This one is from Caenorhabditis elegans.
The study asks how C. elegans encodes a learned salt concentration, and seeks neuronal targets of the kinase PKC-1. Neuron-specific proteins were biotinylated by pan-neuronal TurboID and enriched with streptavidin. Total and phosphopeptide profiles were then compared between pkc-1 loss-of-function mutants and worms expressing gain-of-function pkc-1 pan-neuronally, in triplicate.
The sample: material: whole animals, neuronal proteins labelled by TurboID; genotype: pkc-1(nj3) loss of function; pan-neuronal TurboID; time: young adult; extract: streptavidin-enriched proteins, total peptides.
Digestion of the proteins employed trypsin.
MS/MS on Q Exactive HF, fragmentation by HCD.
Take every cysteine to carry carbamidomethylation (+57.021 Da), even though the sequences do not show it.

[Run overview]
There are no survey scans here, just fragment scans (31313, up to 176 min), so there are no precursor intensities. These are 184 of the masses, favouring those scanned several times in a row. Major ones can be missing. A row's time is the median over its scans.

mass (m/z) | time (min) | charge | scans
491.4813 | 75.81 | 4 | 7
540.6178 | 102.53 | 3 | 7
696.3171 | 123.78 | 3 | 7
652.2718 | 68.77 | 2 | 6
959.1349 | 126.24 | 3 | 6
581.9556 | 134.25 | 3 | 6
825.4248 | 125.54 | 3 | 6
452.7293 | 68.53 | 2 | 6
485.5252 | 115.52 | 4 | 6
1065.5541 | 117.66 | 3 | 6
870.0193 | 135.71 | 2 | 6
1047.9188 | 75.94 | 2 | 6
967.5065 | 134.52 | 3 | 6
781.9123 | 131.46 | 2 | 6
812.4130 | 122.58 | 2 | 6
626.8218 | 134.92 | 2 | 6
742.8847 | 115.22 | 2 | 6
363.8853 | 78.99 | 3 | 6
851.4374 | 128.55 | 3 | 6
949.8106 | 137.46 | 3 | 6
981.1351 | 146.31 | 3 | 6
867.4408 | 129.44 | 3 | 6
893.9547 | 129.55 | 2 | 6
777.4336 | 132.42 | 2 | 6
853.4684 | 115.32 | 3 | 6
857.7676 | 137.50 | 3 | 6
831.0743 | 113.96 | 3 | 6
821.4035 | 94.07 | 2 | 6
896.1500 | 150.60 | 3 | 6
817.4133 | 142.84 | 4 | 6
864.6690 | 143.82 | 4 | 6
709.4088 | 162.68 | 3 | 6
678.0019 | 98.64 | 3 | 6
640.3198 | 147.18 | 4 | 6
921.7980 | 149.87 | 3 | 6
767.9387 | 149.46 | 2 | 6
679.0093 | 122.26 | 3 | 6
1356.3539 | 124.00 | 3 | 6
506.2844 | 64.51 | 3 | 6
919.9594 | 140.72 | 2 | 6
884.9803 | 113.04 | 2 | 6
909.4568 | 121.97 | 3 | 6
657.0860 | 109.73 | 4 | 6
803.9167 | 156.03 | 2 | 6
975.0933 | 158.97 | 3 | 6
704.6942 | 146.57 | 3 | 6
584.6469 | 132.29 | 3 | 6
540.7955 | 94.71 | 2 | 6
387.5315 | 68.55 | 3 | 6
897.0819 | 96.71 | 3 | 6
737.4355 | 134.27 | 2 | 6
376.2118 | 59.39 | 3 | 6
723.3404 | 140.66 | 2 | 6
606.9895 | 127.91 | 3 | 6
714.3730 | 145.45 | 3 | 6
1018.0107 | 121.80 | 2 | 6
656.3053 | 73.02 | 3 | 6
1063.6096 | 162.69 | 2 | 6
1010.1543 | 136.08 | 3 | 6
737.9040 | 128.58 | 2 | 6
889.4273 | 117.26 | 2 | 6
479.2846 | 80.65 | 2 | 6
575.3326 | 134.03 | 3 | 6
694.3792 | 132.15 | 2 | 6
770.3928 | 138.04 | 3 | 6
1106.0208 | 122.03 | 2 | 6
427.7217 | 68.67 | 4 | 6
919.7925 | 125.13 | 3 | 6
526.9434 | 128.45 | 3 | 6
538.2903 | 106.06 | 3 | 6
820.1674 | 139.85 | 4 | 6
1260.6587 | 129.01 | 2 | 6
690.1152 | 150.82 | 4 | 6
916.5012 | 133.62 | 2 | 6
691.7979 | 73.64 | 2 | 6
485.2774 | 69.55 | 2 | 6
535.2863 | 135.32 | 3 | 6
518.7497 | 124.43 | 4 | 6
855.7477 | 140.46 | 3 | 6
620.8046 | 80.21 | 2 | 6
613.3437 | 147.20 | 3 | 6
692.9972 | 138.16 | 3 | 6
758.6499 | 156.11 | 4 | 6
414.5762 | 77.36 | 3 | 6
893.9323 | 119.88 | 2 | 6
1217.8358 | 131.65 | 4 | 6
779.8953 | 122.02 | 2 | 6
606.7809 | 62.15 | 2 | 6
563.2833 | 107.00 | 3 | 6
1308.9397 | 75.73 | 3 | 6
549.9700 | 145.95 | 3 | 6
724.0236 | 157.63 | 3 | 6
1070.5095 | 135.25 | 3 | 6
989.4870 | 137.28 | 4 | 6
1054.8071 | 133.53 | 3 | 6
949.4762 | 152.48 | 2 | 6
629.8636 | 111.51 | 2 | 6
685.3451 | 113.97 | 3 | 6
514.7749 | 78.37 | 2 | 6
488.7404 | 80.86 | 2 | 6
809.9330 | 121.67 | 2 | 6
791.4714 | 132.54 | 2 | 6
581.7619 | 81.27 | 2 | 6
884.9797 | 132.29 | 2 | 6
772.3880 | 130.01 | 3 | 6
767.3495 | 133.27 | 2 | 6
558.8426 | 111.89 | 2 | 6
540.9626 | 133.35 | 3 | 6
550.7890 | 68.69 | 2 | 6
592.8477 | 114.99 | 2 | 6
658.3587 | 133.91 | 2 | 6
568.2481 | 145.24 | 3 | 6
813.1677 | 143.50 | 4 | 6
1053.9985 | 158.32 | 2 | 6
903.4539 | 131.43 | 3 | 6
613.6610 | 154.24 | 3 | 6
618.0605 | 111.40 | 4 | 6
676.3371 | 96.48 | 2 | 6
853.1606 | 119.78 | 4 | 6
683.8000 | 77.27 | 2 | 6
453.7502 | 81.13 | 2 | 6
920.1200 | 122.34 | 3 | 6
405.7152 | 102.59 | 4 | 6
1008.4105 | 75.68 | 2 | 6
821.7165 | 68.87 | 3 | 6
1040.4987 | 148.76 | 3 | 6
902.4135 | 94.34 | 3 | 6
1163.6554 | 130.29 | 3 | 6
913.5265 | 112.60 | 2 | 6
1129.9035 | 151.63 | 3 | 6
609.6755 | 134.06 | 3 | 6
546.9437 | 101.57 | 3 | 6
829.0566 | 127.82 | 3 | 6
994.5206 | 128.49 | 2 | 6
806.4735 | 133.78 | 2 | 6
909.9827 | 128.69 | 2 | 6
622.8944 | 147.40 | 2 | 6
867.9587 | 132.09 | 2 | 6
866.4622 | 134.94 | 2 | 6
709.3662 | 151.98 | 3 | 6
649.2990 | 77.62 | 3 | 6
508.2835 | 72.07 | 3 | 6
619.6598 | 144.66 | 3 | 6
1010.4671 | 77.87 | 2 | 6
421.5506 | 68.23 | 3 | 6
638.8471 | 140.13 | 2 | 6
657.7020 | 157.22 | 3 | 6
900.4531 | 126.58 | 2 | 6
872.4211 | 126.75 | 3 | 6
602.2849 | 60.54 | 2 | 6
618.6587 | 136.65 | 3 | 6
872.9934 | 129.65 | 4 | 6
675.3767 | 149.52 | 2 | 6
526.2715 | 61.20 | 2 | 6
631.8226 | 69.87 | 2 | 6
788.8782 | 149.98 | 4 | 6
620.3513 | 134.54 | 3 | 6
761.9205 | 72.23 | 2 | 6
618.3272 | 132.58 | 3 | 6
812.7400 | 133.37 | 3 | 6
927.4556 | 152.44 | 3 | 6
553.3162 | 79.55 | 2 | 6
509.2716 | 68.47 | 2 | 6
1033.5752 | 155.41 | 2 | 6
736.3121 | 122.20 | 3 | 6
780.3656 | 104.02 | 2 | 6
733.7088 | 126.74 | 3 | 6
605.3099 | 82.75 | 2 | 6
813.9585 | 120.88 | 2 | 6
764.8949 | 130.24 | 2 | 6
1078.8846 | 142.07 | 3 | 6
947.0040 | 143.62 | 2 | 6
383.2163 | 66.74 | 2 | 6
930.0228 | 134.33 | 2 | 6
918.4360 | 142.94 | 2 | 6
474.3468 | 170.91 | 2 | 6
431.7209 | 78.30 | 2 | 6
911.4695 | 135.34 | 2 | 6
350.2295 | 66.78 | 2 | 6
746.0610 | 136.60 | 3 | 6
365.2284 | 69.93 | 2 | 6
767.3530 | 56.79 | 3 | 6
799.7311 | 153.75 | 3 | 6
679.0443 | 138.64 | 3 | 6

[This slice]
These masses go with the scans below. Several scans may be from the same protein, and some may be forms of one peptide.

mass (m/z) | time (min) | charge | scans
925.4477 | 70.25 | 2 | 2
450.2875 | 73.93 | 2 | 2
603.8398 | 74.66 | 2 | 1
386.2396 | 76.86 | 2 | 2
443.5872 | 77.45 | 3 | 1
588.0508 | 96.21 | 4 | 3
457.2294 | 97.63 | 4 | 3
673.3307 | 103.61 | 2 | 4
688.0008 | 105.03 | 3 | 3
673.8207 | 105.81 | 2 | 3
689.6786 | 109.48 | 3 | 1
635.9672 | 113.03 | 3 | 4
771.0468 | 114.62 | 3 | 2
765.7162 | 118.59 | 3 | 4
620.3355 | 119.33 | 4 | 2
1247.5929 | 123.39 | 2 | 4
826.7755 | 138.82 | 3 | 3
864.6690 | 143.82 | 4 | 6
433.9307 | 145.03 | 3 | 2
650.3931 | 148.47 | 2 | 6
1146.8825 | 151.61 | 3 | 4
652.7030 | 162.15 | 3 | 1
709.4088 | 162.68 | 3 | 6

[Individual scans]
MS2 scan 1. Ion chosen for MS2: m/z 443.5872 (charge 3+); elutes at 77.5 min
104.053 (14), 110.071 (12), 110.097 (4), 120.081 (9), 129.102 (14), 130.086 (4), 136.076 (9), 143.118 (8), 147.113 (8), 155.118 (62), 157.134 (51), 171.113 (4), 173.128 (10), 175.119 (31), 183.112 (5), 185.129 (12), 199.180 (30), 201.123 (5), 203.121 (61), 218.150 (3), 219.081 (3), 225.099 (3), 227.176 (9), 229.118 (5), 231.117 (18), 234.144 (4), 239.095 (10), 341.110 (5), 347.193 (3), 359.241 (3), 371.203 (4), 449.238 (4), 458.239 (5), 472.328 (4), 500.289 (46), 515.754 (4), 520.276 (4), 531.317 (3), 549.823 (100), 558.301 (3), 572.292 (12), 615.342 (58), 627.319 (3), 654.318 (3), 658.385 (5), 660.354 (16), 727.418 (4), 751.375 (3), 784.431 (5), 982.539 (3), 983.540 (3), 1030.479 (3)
Candidate: VMVANRGEIAIR (99%)
Fragment assignments:
104.053 14 M immonium
110.071 12 ?
110.097 4 ?
120.081 9 ?
129.102 14 ?
130.086 4 ?
136.076 9 ?
143.118 8 internal-VA-CO
147.113 8 ?
155.118 62 ?
157.134 51 internal-IA-CO
171.113 4 internal-VA
173.128 10 ?
175.119 31 y1
183.112 5 ?
185.129 12 internal-IA
199.180 30 ?
201.123 5 ?
203.121 61 a2
218.150 3 ?
219.081 3 ?
225.099 3 ?
227.176 9 ?
229.118 5 ?
231.117 18 b2
234.144 4 ?
239.095 10 ?
341.110 5 ?
347.193 3 ?
359.241 3 y3
371.203 4 ?
449.238 4 ?
458.239 5 ?
472.328 4 y4
500.289 46 y9++
515.754 4 ?
520.276 4 ?
531.317 3 ?
549.823 100 y10++
558.301 3 ?
572.292 12 ?
615.342 58 y11++
627.319 3 ?
654.318 3 ?
658.385 5 y6
660.354 16 ?
727.418 4 ?
751.375 3 ?
784.431 5 ?
982.539 3 y9-NH3
983.540 3 y9-NH3 isotope
1030.479 3 ?

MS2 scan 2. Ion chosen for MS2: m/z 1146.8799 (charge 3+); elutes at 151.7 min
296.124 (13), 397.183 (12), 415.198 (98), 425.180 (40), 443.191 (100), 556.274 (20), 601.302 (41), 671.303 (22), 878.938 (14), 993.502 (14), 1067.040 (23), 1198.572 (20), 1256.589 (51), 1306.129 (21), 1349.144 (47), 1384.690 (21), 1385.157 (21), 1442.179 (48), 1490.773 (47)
Candidate: (-17.03)-QPSFLDASVDTYFIDEHPELFQFKPSQNR (90%)
Fragment assignments:
296.124 13 b3
397.183 12 ?
415.198 98 a4
425.180 40 b4-H2O
443.191 100 b4
556.274 20 b5
601.302 41 y5
671.303 22 b6
878.938 14 y14++
993.502 14 ?
1067.040 23 ?
1198.572 20 ?
1256.589 51 ?
1306.129 21 ?
1349.144 47 y22++
1384.690 21 ?
1385.157 21 ?
1442.179 48 y24++
1490.773 47 y12

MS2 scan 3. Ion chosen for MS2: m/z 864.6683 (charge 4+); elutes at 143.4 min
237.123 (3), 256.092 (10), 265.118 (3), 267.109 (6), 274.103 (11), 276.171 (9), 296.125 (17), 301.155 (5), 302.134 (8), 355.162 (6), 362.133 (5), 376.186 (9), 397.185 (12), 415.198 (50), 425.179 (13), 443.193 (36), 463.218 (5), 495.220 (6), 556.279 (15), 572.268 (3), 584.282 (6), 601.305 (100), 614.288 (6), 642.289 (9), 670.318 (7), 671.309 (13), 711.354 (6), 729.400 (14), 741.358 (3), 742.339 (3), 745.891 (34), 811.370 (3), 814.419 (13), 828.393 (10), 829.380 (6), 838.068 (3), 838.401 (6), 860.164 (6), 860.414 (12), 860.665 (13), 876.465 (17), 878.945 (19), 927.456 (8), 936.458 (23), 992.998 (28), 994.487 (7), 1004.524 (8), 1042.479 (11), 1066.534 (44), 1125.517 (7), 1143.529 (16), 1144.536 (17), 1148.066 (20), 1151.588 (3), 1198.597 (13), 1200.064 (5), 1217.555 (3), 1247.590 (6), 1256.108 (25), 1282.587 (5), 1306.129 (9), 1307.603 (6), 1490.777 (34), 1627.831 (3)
Relative to scan 2, this peptide measures about 17.03 Da heavier. Recurring here: that scan's y5, y12 and y14++.
Candidate: QPSFLDASVDTYFIDEHPELFQFKPSQNR (99%)
Fragment assignments:
237.123 3 internal-TY-CO
256.092 10 internal-DAS-H2O
265.118 3 internal-TY
267.109 6 internal-EH
274.103 11 internal-DAS
276.171 9 internal-FK
296.125 17 b3-NH3
301.155 5 y5++
302.134 8 internal-SVD
355.162 6 ?
362.133 5 ?
376.186 9 internal-FLD
397.185 12 ?
415.198 50 ?
425.179 13 ?
443.193 36 b4-NH3
463.218 5 internal-SFLD
495.220 6 internal-IDEH
556.279 15 b5-NH3
572.268 3 ?
584.282 6 y5-NH3
601.305 100 y5
614.288 6 ?
642.289 9 ?
670.318 7 b6-H2O
671.309 13 b6-NH3
711.354 6 y17+++
729.400 14 y6
741.358 3 b7-H2O
742.339 3 b7-NH3
745.891 34 y12++
811.370 3 ?
814.419 13 y13++
828.393 10 b8-H2O
829.380 6 b8-NH3
838.068 3 ?
838.401 6 ?
860.164 6 precursor-H2O++++
860.414 12 precursor-NH3++++
860.665 13 precursor-NH3++++ isotope
876.465 17 y7
878.945 19 y14++
927.456 8 b9-H2O
936.458 23 y15++
992.998 28 y16++
994.487 7 ?
1004.524 8 y8
1042.479 11 b10-H2O
1066.534 44 y17++
1125.517 7 ?
1143.529 16 b11-H2O
1144.536 17 b11-H2O isotope
1148.066 20 y18++
1151.588 3 y9
1198.597 13 y19++
1200.064 5 ?
1217.555 3 b21-H2O++
1247.590 6 y20-NH3++
1256.108 25 y20++
1282.587 5 ?
1306.129 9 ?
1307.603 6 ?
1490.777 34 y12
1627.831 3 y13

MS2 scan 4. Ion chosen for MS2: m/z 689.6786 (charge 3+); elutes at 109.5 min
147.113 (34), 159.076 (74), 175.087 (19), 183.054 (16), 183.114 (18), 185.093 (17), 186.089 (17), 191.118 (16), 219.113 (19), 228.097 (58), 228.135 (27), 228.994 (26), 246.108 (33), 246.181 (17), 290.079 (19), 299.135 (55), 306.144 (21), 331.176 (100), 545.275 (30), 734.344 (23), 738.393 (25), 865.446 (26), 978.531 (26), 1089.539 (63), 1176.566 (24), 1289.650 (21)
Candidate: SASAFAGSVISPHYDSLMVK (90%)
Fragment assignments:
147.113 34 y1
159.076 74 b2
175.087 19 ?
183.054 16 ?
183.114 18 ?
185.093 17 internal-SP
186.089 17 ?
191.118 16 internal-AF-CO
219.113 19 internal-AF
228.097 58 b3-H2O
228.135 27 ?
228.994 26 ?
246.108 33 b3
246.181 17 y2
290.079 19 ?
299.135 55 b4-H2O
306.144 21 internal-SAF
331.176 100 ?
545.275 30 y9++
734.344 23 ?
738.393 25 ?
865.446 26 ?
978.531 26 ?
1089.539 63 y9
1176.566 24 y10
1289.650 21 y11

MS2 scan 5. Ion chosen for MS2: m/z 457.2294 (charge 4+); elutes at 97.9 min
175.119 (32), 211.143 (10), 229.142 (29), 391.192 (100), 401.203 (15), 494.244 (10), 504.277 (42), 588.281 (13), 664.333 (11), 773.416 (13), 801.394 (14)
Candidate: HNIDAIHPGYGFLSER (90%)
Fragment assignments:
175.119 32 y1
211.143 10 ?
229.142 29 ?
391.192 100 y3
401.203 15 b7++
494.244 10 ?
504.277 42 y4
588.281 13 b11++
664.333 11 b6
773.416 13 ?
801.394 14 b7

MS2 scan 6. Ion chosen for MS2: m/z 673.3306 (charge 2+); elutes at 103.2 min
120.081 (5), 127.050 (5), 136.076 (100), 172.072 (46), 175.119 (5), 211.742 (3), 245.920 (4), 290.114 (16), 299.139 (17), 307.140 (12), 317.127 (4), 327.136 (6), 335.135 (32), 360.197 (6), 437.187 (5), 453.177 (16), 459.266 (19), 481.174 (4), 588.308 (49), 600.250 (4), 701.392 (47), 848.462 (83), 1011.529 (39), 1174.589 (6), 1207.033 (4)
Candidate: GNYYFIEVNAR (99%)
Fragment assignments:
120.081 5 F immonium
127.050 5 ?
136.076 100 Y immonium
172.072 46 b2
175.119 5 y1
211.742 3 ?
245.920 4 ?
290.114 16 ?
299.139 17 internal-YY-CO
307.140 12 a3
317.127 4 b3-H2O
327.136 6 internal-YY
335.135 32 b3
360.197 6 y3
437.187 5 ?
453.177 16 ?
459.266 19 y4
481.174 4 b4-NH3
588.308 49 y5
600.250 4 ?
701.392 47 y6
848.462 83 y7
1011.529 39 y8
1174.589 6 y9
1207.033 4 ?

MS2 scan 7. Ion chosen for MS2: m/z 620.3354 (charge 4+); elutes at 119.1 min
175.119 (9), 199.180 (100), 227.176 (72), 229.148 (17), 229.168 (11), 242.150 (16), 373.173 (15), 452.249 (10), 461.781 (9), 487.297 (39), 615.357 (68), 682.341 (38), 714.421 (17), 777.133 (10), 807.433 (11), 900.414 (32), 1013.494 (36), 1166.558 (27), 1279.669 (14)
Candidate: LQVEHTVTEEITGVDLVQAQIR (90%)
Fragment assignments:
175.119 9 y1
199.180 100 ?
227.176 72 ?
229.148 17 ?
229.168 11 ?
242.150 16 b2
373.173 15 internal-TGVD
452.249 10 b4-H2O
461.781 9 ?
487.297 39 y4
615.357 68 y5
682.341 38 b12-NH3++
714.421 17 y6
777.133 10 ?
807.433 11 b7
900.414 32 ?
1013.494 36 ?
1166.558 27 b10
1279.669 14 ?

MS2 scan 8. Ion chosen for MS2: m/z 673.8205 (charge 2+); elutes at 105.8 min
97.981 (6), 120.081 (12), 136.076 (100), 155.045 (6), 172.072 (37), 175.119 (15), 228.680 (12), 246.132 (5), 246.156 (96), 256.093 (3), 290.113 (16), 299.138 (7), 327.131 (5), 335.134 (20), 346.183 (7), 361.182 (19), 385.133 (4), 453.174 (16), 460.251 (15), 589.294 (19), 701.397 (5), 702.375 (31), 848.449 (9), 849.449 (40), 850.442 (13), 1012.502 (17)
Relative to scan 6, this peptide measures about 0.98 Da heavier. Shared peaks include that scan's b2, b3 and y1. Shifted by that mass: that scan's y3 to 361.182, y4 to 460.251, y5 to 589.294, y6 to 702.375, y7 to 849.449.
Candidate: GNYYFIEVN(+0.98)AR (99%)
Fragment assignments:
97.981 6 ?
120.081 12 F immonium
136.076 100 Y immonium
155.045 6 b2-NH3
172.072 37 b2
175.119 15 y1
228.680 12 ?
246.132 5 ?
246.156 96 y2
256.093 3 ?
290.113 16 ?
299.138 7 internal-YY-CO
327.131 5 internal-YY
335.134 20 b3
346.183 7 ?
361.182 19 y3
385.133 4 ?
453.174 16 ?
460.251 15 y4
589.294 19 y5
701.397 5 ?
702.375 31 y6
848.449 9 ?
849.449 40 y7
850.442 13 ?
1012.502 17 y8

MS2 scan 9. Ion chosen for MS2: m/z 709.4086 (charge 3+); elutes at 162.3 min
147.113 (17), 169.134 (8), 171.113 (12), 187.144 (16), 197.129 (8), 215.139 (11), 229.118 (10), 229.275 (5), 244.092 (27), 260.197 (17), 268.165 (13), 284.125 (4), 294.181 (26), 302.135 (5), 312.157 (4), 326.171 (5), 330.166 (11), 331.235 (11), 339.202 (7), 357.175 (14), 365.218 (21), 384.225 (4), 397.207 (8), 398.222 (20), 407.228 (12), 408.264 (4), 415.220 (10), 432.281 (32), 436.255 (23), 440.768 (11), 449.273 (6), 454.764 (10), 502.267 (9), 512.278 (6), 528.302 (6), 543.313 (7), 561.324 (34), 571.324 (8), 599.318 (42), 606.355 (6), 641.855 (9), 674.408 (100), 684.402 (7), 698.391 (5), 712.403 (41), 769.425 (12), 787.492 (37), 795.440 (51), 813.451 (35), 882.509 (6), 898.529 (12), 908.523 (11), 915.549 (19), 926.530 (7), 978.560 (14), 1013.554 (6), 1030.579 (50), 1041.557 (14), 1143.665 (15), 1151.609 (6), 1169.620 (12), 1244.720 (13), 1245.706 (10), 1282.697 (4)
Candidate: GLPPVAAYLTIDQIIETALK (99%)
Fragment assignments:
147.113 17 y1
169.134 8 internal-PV-CO
171.113 12 b2
187.144 16 internal-LT-CO
197.129 8 internal-PV
215.139 11 internal-LT
229.118 10 internal-ID
229.275 5 ?
244.092 27 internal-DQ
260.197 17 y2
268.165 13 b3
284.125 4 internal-ETA-H2O
294.181 26 internal-PPV
302.135 5 internal-ETA
312.157 4 internal-TID-H2O
326.171 5 ?
330.166 11 internal-TID
331.235 11 y3
339.202 7 internal-PVAA
357.175 14 internal-IDQ
365.218 21 b4
384.225 4 ?
397.207 8 ?
398.222 20 ?
407.228 12 ?
408.264 4 ?
415.220 10 internal-IETA
432.281 32 y4
436.255 23 internal-PPVAA
440.768 11 ?
449.273 6 y8-H2O++
454.764 10 ?
502.267 9 internal-PVAAY
512.278 6 ?
528.302 6 ?
543.313 7 y5-H2O
561.324 34 y5
571.324 8 ?
599.318 42 internal-PPVAAY
606.355 6 b7
641.855 9 ?
674.408 100 y6
684.402 7 ?
698.391 5 ?
712.403 41 ?
769.425 12 b8
787.492 37 y7
795.440 51 ?
813.451 35 ?
882.509 6 b9
898.529 12 y8-NH3
908.523 11 ?
915.549 19 y8
926.530 7 ?
978.560 14 y18++
1013.554 6 y9-NH3
1030.579 50 y9
1041.557 14 ?
1143.665 15 y10
1151.609 6 ?
1169.620 12 ?
1244.720 13 y11
1245.706 10 ?
1282.697 4 ?

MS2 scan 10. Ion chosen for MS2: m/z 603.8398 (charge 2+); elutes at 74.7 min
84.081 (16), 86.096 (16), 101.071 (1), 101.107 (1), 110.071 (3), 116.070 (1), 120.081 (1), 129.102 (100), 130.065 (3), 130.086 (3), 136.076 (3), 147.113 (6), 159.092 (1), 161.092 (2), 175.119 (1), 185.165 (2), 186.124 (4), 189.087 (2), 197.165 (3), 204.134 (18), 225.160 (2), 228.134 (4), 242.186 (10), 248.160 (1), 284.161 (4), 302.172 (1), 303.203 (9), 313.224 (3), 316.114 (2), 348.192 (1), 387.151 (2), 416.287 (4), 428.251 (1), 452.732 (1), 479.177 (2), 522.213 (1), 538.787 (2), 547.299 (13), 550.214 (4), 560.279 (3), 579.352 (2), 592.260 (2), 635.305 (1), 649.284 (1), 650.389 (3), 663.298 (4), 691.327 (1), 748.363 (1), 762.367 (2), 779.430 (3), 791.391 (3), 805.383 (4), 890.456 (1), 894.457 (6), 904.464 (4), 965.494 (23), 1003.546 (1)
Candidate: LKADEAYLVGK (99%)
Fragment assignments:
84.081 16 K-NH3 immonium
86.096 16 L/I immonium
101.071 1 ?
101.107 1 K immonium
110.071 3 ?
116.070 1 ?
120.081 1 ?
129.102 100 y1-H2O
130.065 3 ?
130.086 3 y1-NH3
136.076 3 Y immonium
147.113 6 y1
159.092 1 ?
161.092 2 ?
175.119 1 ?
185.165 2 ?
186.124 4 y2-H2O
189.087 2 ?
197.165 3 ?
204.134 18 y2
225.160 2 b2-NH3
228.134 4 ?
242.186 10 b2
248.160 1 ?
284.161 4 ?
302.172 1 ?
303.203 9 y3
313.224 3 b3
316.114 2 internal-ADE
348.192 1 internal-AYL
387.151 2 internal-ADEA
416.287 4 y4
428.251 1 b4
452.732 1 ?
479.177 2 internal-DEAY
522.213 1 ?
538.787 2 y10-NH3++
547.299 13 y10++
550.214 4 ?
560.279 3 ?
579.352 2 y5
592.260 2 ?
635.305 1 ?
649.284 1 ?
650.389 3 y6
663.298 4 ?
691.327 1 ?
748.363 1 ?
762.367 2 ?
779.430 3 y7
791.391 3 b7
805.383 4 ?
890.456 1 ?
894.457 6 y8
904.464 4 ?
965.494 23 y9
1003.546 1 b9

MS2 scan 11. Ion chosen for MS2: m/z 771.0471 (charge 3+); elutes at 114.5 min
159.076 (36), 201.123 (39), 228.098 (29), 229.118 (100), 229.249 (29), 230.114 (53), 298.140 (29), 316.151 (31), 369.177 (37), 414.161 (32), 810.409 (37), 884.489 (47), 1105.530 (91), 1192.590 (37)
Candidate: LDSASAFAGSVISPHYDSLM(+15.99)VK (30%); else anything else (70%)
Fragment assignments:
159.076 36 internal-SA
201.123 39 a2
228.098 29 ?
229.118 100 b2
229.249 29 ?
230.114 53 internal-ASA
298.140 29 b3-H2O
316.151 31 b3
369.177 37 b4-H2O
414.161 32 ?
810.409 37 y15++
884.489 47 ?
1105.530 91 y9
1192.590 37 ?

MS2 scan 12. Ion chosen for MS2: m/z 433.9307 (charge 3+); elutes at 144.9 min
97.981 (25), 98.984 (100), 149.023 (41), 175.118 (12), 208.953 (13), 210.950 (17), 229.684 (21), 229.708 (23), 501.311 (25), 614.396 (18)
Candidate: TNIPFLLNVLR (90%)
Fragment assignments:
97.981 25 ?
98.984 100 ?
149.023 41 ?
175.118 12 y1
208.953 13 ?
210.950 17 ?
229.684 21 ?
229.708 23 ?
501.311 25 y4
614.396 18 y5

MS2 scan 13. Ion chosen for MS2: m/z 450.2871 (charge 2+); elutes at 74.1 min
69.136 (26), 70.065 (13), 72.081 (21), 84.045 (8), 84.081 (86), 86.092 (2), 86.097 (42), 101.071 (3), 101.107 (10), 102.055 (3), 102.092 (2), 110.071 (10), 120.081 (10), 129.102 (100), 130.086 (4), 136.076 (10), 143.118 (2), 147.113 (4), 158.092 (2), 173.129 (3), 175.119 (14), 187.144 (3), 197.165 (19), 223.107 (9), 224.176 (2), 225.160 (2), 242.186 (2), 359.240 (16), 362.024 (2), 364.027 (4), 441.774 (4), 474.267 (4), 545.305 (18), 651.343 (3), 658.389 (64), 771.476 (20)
Candidate: KILADALR (99%)
Fragment assignments:
69.136 26 ?
70.065 13 ?
72.081 21 ?
84.045 8 ?
84.081 86 K-NH3 immonium
86.092 2 ?
86.097 42 L/I immonium
101.071 3 ?
101.107 10 a1
102.055 3 ?
102.092 2 ?
110.071 10 ?
120.081 10 ?
129.102 100 ?
130.086 4 ?
136.076 10 ?
143.118 2 ?
147.113 4 ?
158.092 2 y1-NH3
173.129 3 ?
175.119 14 y1
187.144 3 ?
197.165 19 ?
223.107 9 ?
224.176 2 b2-H2O
225.160 2 b2-NH3
242.186 2 b2
359.240 16 y3
362.024 2 ?
364.027 4 ?
441.774 4 precursor-NH3++
474.267 4 y4
545.305 18 y5
651.343 3 ?
658.389 64 y6
771.476 20 y7

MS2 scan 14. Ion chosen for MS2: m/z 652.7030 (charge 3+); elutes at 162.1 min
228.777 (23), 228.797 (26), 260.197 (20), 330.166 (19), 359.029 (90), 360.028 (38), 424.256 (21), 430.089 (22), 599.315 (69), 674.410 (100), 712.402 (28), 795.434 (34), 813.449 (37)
Relative to scan 9, this peptide measures about 170.12 Da lighter. Recurring here: scan 9's y2 and y6. Shifted by that mass: scan 9's b8 to 599.315 (b6 here), b9 to 712.402 (b7 here).
Candidate: PPVAAYLTIDQIIETALK (90%)
Fragment assignments:
228.777 23 ?
228.797 26 ?
260.197 20 y2
330.166 19 internal-TID
359.029 90 ?
360.028 38 ?
424.256 21 ?
430.089 22 ?
599.315 69 b6
674.410 100 y6
712.402 28 b7
795.434 34 b8-H2O
813.449 37 b8

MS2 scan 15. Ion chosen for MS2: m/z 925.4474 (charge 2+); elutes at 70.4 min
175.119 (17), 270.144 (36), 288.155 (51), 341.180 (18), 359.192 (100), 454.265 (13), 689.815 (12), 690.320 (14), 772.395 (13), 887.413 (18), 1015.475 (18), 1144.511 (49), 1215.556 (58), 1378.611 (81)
Candidate: TSVAIYAEQDKNSMHR (99%)
Fragment assignments:
175.119 17 y1
270.144 36 b3-H2O
288.155 51 b3
341.180 18 b4-H2O
359.192 100 b4
454.265 13 b5-H2O
689.815 12 y11++
690.320 14 y11++ isotope
772.395 13 y6
887.413 18 y7
1015.475 18 y8
1144.511 49 y9
1215.556 58 y10
1378.611 81 y11

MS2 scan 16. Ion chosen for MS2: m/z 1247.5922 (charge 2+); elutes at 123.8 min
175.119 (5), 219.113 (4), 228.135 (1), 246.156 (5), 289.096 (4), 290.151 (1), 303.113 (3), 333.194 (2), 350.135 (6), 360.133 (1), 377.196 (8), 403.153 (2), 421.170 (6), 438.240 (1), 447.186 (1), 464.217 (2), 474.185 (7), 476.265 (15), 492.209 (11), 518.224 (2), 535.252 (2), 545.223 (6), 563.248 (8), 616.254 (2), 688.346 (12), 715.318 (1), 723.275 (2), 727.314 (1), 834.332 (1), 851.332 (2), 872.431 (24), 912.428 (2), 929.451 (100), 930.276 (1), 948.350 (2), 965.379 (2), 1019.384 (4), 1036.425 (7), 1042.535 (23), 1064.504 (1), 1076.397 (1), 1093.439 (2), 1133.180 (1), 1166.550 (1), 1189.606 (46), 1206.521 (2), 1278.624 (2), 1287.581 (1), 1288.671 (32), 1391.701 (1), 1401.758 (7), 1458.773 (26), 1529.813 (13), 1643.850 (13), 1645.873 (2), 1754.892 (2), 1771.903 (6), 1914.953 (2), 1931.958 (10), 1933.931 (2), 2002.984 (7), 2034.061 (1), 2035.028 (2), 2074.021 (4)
Candidate: SDFAAACQNAGIVFIGPSPDVMAR (99%)
Fragment assignments:
175.119 5 y1
219.113 4 internal-FA
228.135 1 ?
246.156 5 y2
289.096 4 internal-CQ
290.151 1 internal-FAA
303.113 3 internal-AAC
333.194 2 ?
350.135 6 b3
360.133 1 internal-ACQ
377.196 8 y3
403.153 2 ?
421.170 6 b4
438.240 1 ?
447.186 1 ?
464.217 2 a5
474.185 7 ?
476.265 15 y4
492.209 11 b5
518.224 2 ?
535.252 2 a6
545.223 6 ?
563.248 8 b6
616.254 2 ?
688.346 12 y6
715.318 1 ?
723.275 2 b7
727.314 1 ?
834.332 1 ?
851.332 2 b8
872.431 24 y8
912.428 2 y9-NH3
929.451 100 y9
930.276 1 ?
948.350 2 b9-NH3
965.379 2 b9
1019.384 4 b10-NH3
1036.425 7 b10
1042.535 23 y10
1064.504 1 ?
1076.397 1 ?
1093.439 2 b11
1133.180 1 ?
1166.550 1 ?
1189.606 46 y11
1206.521 2 b12
1278.624 2 ?
1287.581 1 b13-H2O
1288.671 32 y12
1391.701 1 ?
1401.758 7 y13
1458.773 26 y14
1529.813 13 y15
1643.850 13 y16
1645.873 2 ?
1754.892 2 y17-NH3
1771.903 6 y17
1914.953 2 ?
1931.958 10 y18
1933.931 2 ?
2002.984 7 y19
2034.061 1 ?
2035.028 2 ?
2074.021 4 y20

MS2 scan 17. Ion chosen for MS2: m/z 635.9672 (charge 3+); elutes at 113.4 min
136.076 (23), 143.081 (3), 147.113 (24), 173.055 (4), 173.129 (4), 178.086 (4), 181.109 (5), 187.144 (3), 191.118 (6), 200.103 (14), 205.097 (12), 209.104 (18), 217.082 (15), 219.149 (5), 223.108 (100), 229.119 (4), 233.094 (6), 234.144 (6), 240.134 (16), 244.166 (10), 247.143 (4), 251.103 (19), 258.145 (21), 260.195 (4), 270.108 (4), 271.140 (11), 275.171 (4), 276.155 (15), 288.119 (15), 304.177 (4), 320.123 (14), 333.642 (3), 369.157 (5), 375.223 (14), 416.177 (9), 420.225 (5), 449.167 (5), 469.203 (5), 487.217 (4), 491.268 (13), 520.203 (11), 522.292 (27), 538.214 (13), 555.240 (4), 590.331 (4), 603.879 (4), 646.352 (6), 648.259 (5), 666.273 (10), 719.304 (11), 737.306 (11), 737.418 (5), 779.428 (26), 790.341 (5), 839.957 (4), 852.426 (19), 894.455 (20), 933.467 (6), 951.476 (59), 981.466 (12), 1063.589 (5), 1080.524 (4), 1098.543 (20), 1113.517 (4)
Candidate: SYSEAQAAFGDGSLFVEK (99%)
Fragment assignments:
136.076 23 Y immonium
143.081 3 internal-AA
147.113 24 y1
173.055 4 internal-GD
173.129 4 ?
178.086 4 ?
181.109 5 ?
187.144 3 ?
191.118 6 ?
200.103 14 internal-AQ
205.097 12 internal-FG
209.104 18 ?
217.082 15 internal-SE
219.149 5 internal-FV-CO
223.108 100 a2
229.119 4 internal-VE
233.094 6 b2-H2O
234.144 6 ?
240.134 16 ?
244.166 10 ?
247.143 4 internal-FV
251.103 19 b2
258.145 21 y2-H2O
260.195 4 ?
270.108 4 internal-SEA-H2O
271.140 11 internal-AQA
275.171 4 ?
276.155 15 y2
288.119 15 internal-SEA
304.177 4 ?
320.123 14 b3-H2O
333.642 3 ?
369.157 5 ?
375.223 14 y3
416.177 9 internal-SEAQ
420.225 5 ?
449.167 5 b4-H2O
469.203 5 ?
487.217 4 ?
491.268 13 ?
520.203 11 b5-H2O
522.292 27 y4
538.214 13 b5
555.240 4 ?
590.331 4 ?
603.879 4 ?
646.352 6 ?
648.259 5 b6-H2O
666.273 10 b6
719.304 11 b7-H2O
737.306 11 b7
737.418 5 ?
779.428 26 y7
790.341 5 b8-H2O
839.957 4 ?
852.426 19 ?
894.455 20 y8
933.467 6 y9-H2O
951.476 59 y9
981.466 12 ?
1063.589 5 ?
1080.524 4 ?
1098.543 20 y10
1113.517 4 ?

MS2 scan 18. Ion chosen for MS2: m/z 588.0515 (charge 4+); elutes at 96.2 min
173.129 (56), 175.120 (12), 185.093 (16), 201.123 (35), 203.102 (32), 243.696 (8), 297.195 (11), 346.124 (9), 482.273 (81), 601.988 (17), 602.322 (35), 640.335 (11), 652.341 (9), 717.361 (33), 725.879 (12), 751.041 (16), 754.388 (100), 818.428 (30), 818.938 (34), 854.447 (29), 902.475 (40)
Candidate: VTTEDPAKGFQPDSGRIEVFR (90%)
Fragment assignments:
173.129 56 a2
175.120 12 y1
185.093 16 internal-TT-H2O
201.123 35 b2
203.102 32 internal-TT
243.696 8 ?
297.195 11 internal-PAK
346.124 9 internal-TED
482.273 81 y8++
601.988 17 y16+++
602.322 35 y16+++ isotope
640.335 11 y17+++
652.341 9 y11++
717.361 33 y12-NH3++
725.879 12 y12++
751.041 16 ?
754.388 100 y13++
818.428 30 y14++
818.938 34 ?
854.447 29 ?
902.475 40 y16++

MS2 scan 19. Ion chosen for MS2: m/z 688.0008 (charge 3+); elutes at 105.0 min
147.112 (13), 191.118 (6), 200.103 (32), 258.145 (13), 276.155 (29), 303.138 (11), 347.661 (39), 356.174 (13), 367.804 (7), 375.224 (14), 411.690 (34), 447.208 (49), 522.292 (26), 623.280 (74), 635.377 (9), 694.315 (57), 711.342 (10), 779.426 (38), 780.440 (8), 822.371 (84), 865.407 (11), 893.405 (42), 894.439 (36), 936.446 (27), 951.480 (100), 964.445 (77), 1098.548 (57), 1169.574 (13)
Compared with scan 17, this peptide measures about 156.10 Da heavier. The peaks in common include scan 17's y1, y2, y3, y4, y7, y9 and y10. Shifted by that mass: scan 17's b5 to 694.315 (b6 here), b6 to 822.371 (b7 here), b7 to 893.405 (b8 here).
Candidate: RSYSEAQAAFGDGSLFVEK (99%)
Fragment assignments:
147.112 13 y1
191.118 6 ?
200.103 32 internal-AQ
258.145 13 y2-H2O
276.155 29 y2
303.138 11 b5-H2O++
347.661 39 b6++
356.174 13 ?
367.804 7 ?
375.224 14 y3
411.690 34 b7++
447.208 49 b8++
522.292 26 y4
623.280 74 b5
635.377 9 y5
694.315 57 b6
711.342 10 ?
779.426 38 y7
780.440 8 ?
822.371 84 b7
865.407 11 ?
893.405 42 b8
894.439 36 ?
936.446 27 a9
951.480 100 y9
964.445 77 b9
1098.548 57 y10
1169.574 13 y11

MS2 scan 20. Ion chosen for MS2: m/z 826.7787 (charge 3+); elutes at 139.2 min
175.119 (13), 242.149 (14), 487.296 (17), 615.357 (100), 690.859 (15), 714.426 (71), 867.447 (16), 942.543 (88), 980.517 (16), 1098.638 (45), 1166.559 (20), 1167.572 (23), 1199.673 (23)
Same neutral mass as scan 7, at another charge, but 20 min later. Shared peaks include scan 7's b2, b10, y1, y4, y5 and y6.
Candidate: LQVEHTVTEEITGVDLVQAQIR (90%)
Fragment assignments:
175.119 13 y1
242.149 14 b2
487.296 17 y4
615.357 100 y5
690.859 15 b12++
714.426 71 y6
867.447 16 ?
942.543 88 y8
980.517 16 ?
1098.638 45 y10
1166.559 20 b10
1167.572 23 b10 isotope
1199.673 23 y11

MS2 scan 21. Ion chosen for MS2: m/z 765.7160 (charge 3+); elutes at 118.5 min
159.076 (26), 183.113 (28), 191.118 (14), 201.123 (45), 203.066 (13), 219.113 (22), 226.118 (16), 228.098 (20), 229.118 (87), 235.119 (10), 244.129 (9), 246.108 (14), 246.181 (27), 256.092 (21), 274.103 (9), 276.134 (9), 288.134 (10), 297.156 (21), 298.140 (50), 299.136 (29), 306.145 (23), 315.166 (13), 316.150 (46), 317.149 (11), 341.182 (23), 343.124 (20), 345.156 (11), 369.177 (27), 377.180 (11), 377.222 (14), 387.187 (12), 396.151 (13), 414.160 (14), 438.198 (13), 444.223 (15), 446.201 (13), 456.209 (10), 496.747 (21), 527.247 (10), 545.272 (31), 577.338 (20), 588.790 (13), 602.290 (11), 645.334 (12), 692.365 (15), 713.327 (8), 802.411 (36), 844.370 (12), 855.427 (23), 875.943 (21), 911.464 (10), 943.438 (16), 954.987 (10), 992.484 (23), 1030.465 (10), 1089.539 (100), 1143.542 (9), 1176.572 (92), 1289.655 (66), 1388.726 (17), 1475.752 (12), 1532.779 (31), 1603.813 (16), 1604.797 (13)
Compared with scan 4, the neutral mass is about 228.11 Da heavier. The peaks in common include that scan's y2, y9, y9++, y10 and y11. Moved by the same mass: scan 4's b2 to 387.187 (b4 here).
Candidate: LDSASAFAGSVISPHYDSLMVK (99%)
Fragment assignments:
159.076 26 internal-SA
183.113 28 ?
191.118 14 internal-AF-CO
201.123 45 a2
203.066 13 internal-DS
219.113 22 internal-AF
226.118 16 internal-GSV-H2O
228.098 20 internal-SAS-H2O
229.118 87 b2
235.119 10 internal-PH
244.129 9 internal-GSV
246.108 14 internal-SAS
246.181 27 y2
256.092 21 internal-DSA-H2O
274.103 9 internal-DSA
276.134 9 internal-FAG
288.134 10 internal-SAF-H2O
297.156 21 ?
298.140 50 b3-H2O
299.136 29 ?
306.145 23 internal-SAF
315.166 13 internal-AGSV
316.150 46 b3
317.149 11 ?
341.182 23 ?
343.124 20 ?
345.156 11 ?
369.177 27 b4-H2O
377.180 11 internal-ASAF
377.222 14 y3
387.187 12 b4
396.151 13 ?
414.160 14 ?
438.198 13 ?
444.223 15 ?
446.201 13 ?
456.209 10 b5-H2O
496.747 21 y8++
527.247 10 b6-H2O
545.272 31 y9++
577.338 20 y5
588.790 13 y10++
602.290 11 ?
645.334 12 y11++
692.365 15 y6
713.327 8 internal-PHYDSL
802.411 36 y15++
844.370 12 ?
855.427 23 y7
875.943 21 y16++
911.464 10 y17++
943.438 16 ?
954.987 10 y18++
992.484 23 y8
1030.465 10 ?
1089.539 100 y9
1143.542 9 ?
1176.572 92 y10
1289.655 66 y11
1388.726 17 y12
1475.752 12 y13
1532.779 31 y14
1603.813 16 y15
1604.797 13 ?

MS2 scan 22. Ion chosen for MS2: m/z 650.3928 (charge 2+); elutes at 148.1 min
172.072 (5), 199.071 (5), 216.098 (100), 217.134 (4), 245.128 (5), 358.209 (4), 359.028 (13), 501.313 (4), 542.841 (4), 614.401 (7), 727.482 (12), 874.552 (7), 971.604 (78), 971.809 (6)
Candidate: TNIPFLLNVLR (99%)
Fragment assignments:
172.072 5 ?
199.071 5 b2-NH3
216.098 100 b2
217.134 4 internal-PF-CO
245.128 5 internal-PF
358.209 4 internal-IPF
359.028 13 ?
501.313 4 y4
542.841 4 y9++
614.401 7 y5
727.482 12 y6
874.552 7 y7
971.604 78 y8
971.809 6 ?

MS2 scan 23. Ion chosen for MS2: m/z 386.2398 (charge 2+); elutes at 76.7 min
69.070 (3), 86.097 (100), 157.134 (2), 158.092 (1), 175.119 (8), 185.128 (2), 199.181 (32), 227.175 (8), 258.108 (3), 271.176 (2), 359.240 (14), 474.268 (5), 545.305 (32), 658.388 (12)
Compared with scan 13, this peptide measures about 128.09 Da lighter. Recurring here: that scan's y1, y3, y4, y5 and y6.
Candidate: ILADALR (98%)
Fragment assignments:
69.070 3 ?
86.097 100 L/I immonium
157.134 2 internal-LA-CO
158.092 1 y1-NH3
175.119 8 y1
185.128 2 internal-LA
199.181 32 a2
227.175 8 b2
258.108 3 internal-ADA
271.176 2 y2-NH3
359.240 14 y3
474.268 5 y4
545.305 32 y5
658.388 12 y6

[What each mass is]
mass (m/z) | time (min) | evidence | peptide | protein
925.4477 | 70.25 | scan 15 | TSVAIYAEQDKNSMHR | pyc-1
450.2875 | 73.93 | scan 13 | KILADALR | pyc-1
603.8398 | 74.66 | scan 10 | LKADEAYLVGK | pyc-1
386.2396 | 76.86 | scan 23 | ILADALR | pyc-1
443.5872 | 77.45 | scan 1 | VMVANRGEIAIR | pyc-1
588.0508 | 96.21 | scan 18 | VTTEDPAKGFQPDSGRIEVFR | pyc-1
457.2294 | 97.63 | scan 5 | HNIDAIHPGYGFLSER | pyc-1
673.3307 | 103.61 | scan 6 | GNYYFIEVNAR | pyc-1
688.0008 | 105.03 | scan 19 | RSYSEAQAAFGDGSLFVEK | pyc-1
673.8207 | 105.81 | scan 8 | GNYYFIEVN(+0.98)AR | pyc-1
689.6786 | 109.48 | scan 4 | SASAFAGSVISPHYDSLMVK | pyc-1
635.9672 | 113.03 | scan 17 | SYSEAQAAFGDGSLFVEK | pyc-1
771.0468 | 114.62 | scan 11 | LDSASAFAGSVISPHYDSLM(+15.99)VK (only a guess) | pyc-1, if the peptide is right
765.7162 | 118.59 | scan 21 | LDSASAFAGSVISPHYDSLMVK | pyc-1
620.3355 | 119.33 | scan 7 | LQVEHTVTEEITGVDLVQAQIR | pyc-1
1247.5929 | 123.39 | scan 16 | SDFAAACQNAGIVFIGPSPDVMAR | pyc-1
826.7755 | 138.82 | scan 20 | LQVEHTVTEEITGVDLVQAQIR | pyc-1
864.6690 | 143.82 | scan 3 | QPSFLDASVDTYFIDEHPELFQFKPSQNR | pyc-1
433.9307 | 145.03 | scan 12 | TNIPFLLNVLR | pyc-1
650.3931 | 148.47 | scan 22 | TNIPFLLNVLR | pyc-1
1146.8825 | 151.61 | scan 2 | (-17.03)-QPSFLDASVDTYFIDEHPELFQFKPSQNR | pyc-1
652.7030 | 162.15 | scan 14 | PPVAAYLTIDQIIETALK | pyc-1
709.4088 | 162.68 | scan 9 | GLPPVAAYLTIDQIIETALK | pyc-1

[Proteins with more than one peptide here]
- Scans 1, 2, 3, 4, 5, 6, 7, 8, 9, 10, 12, 13, 14, 15, 16, 17, 18, 19, 20, 21, 22 and 23: 18 peptides of Pyruvate carboxylase 1 (pyc-1, O17732). These scans cover residues 35-46, 57-143, 214-232, 285-292, 313-345, 373-393, 402-423 and 452-491 of its 1175 residues. Scan 11 may belong here too.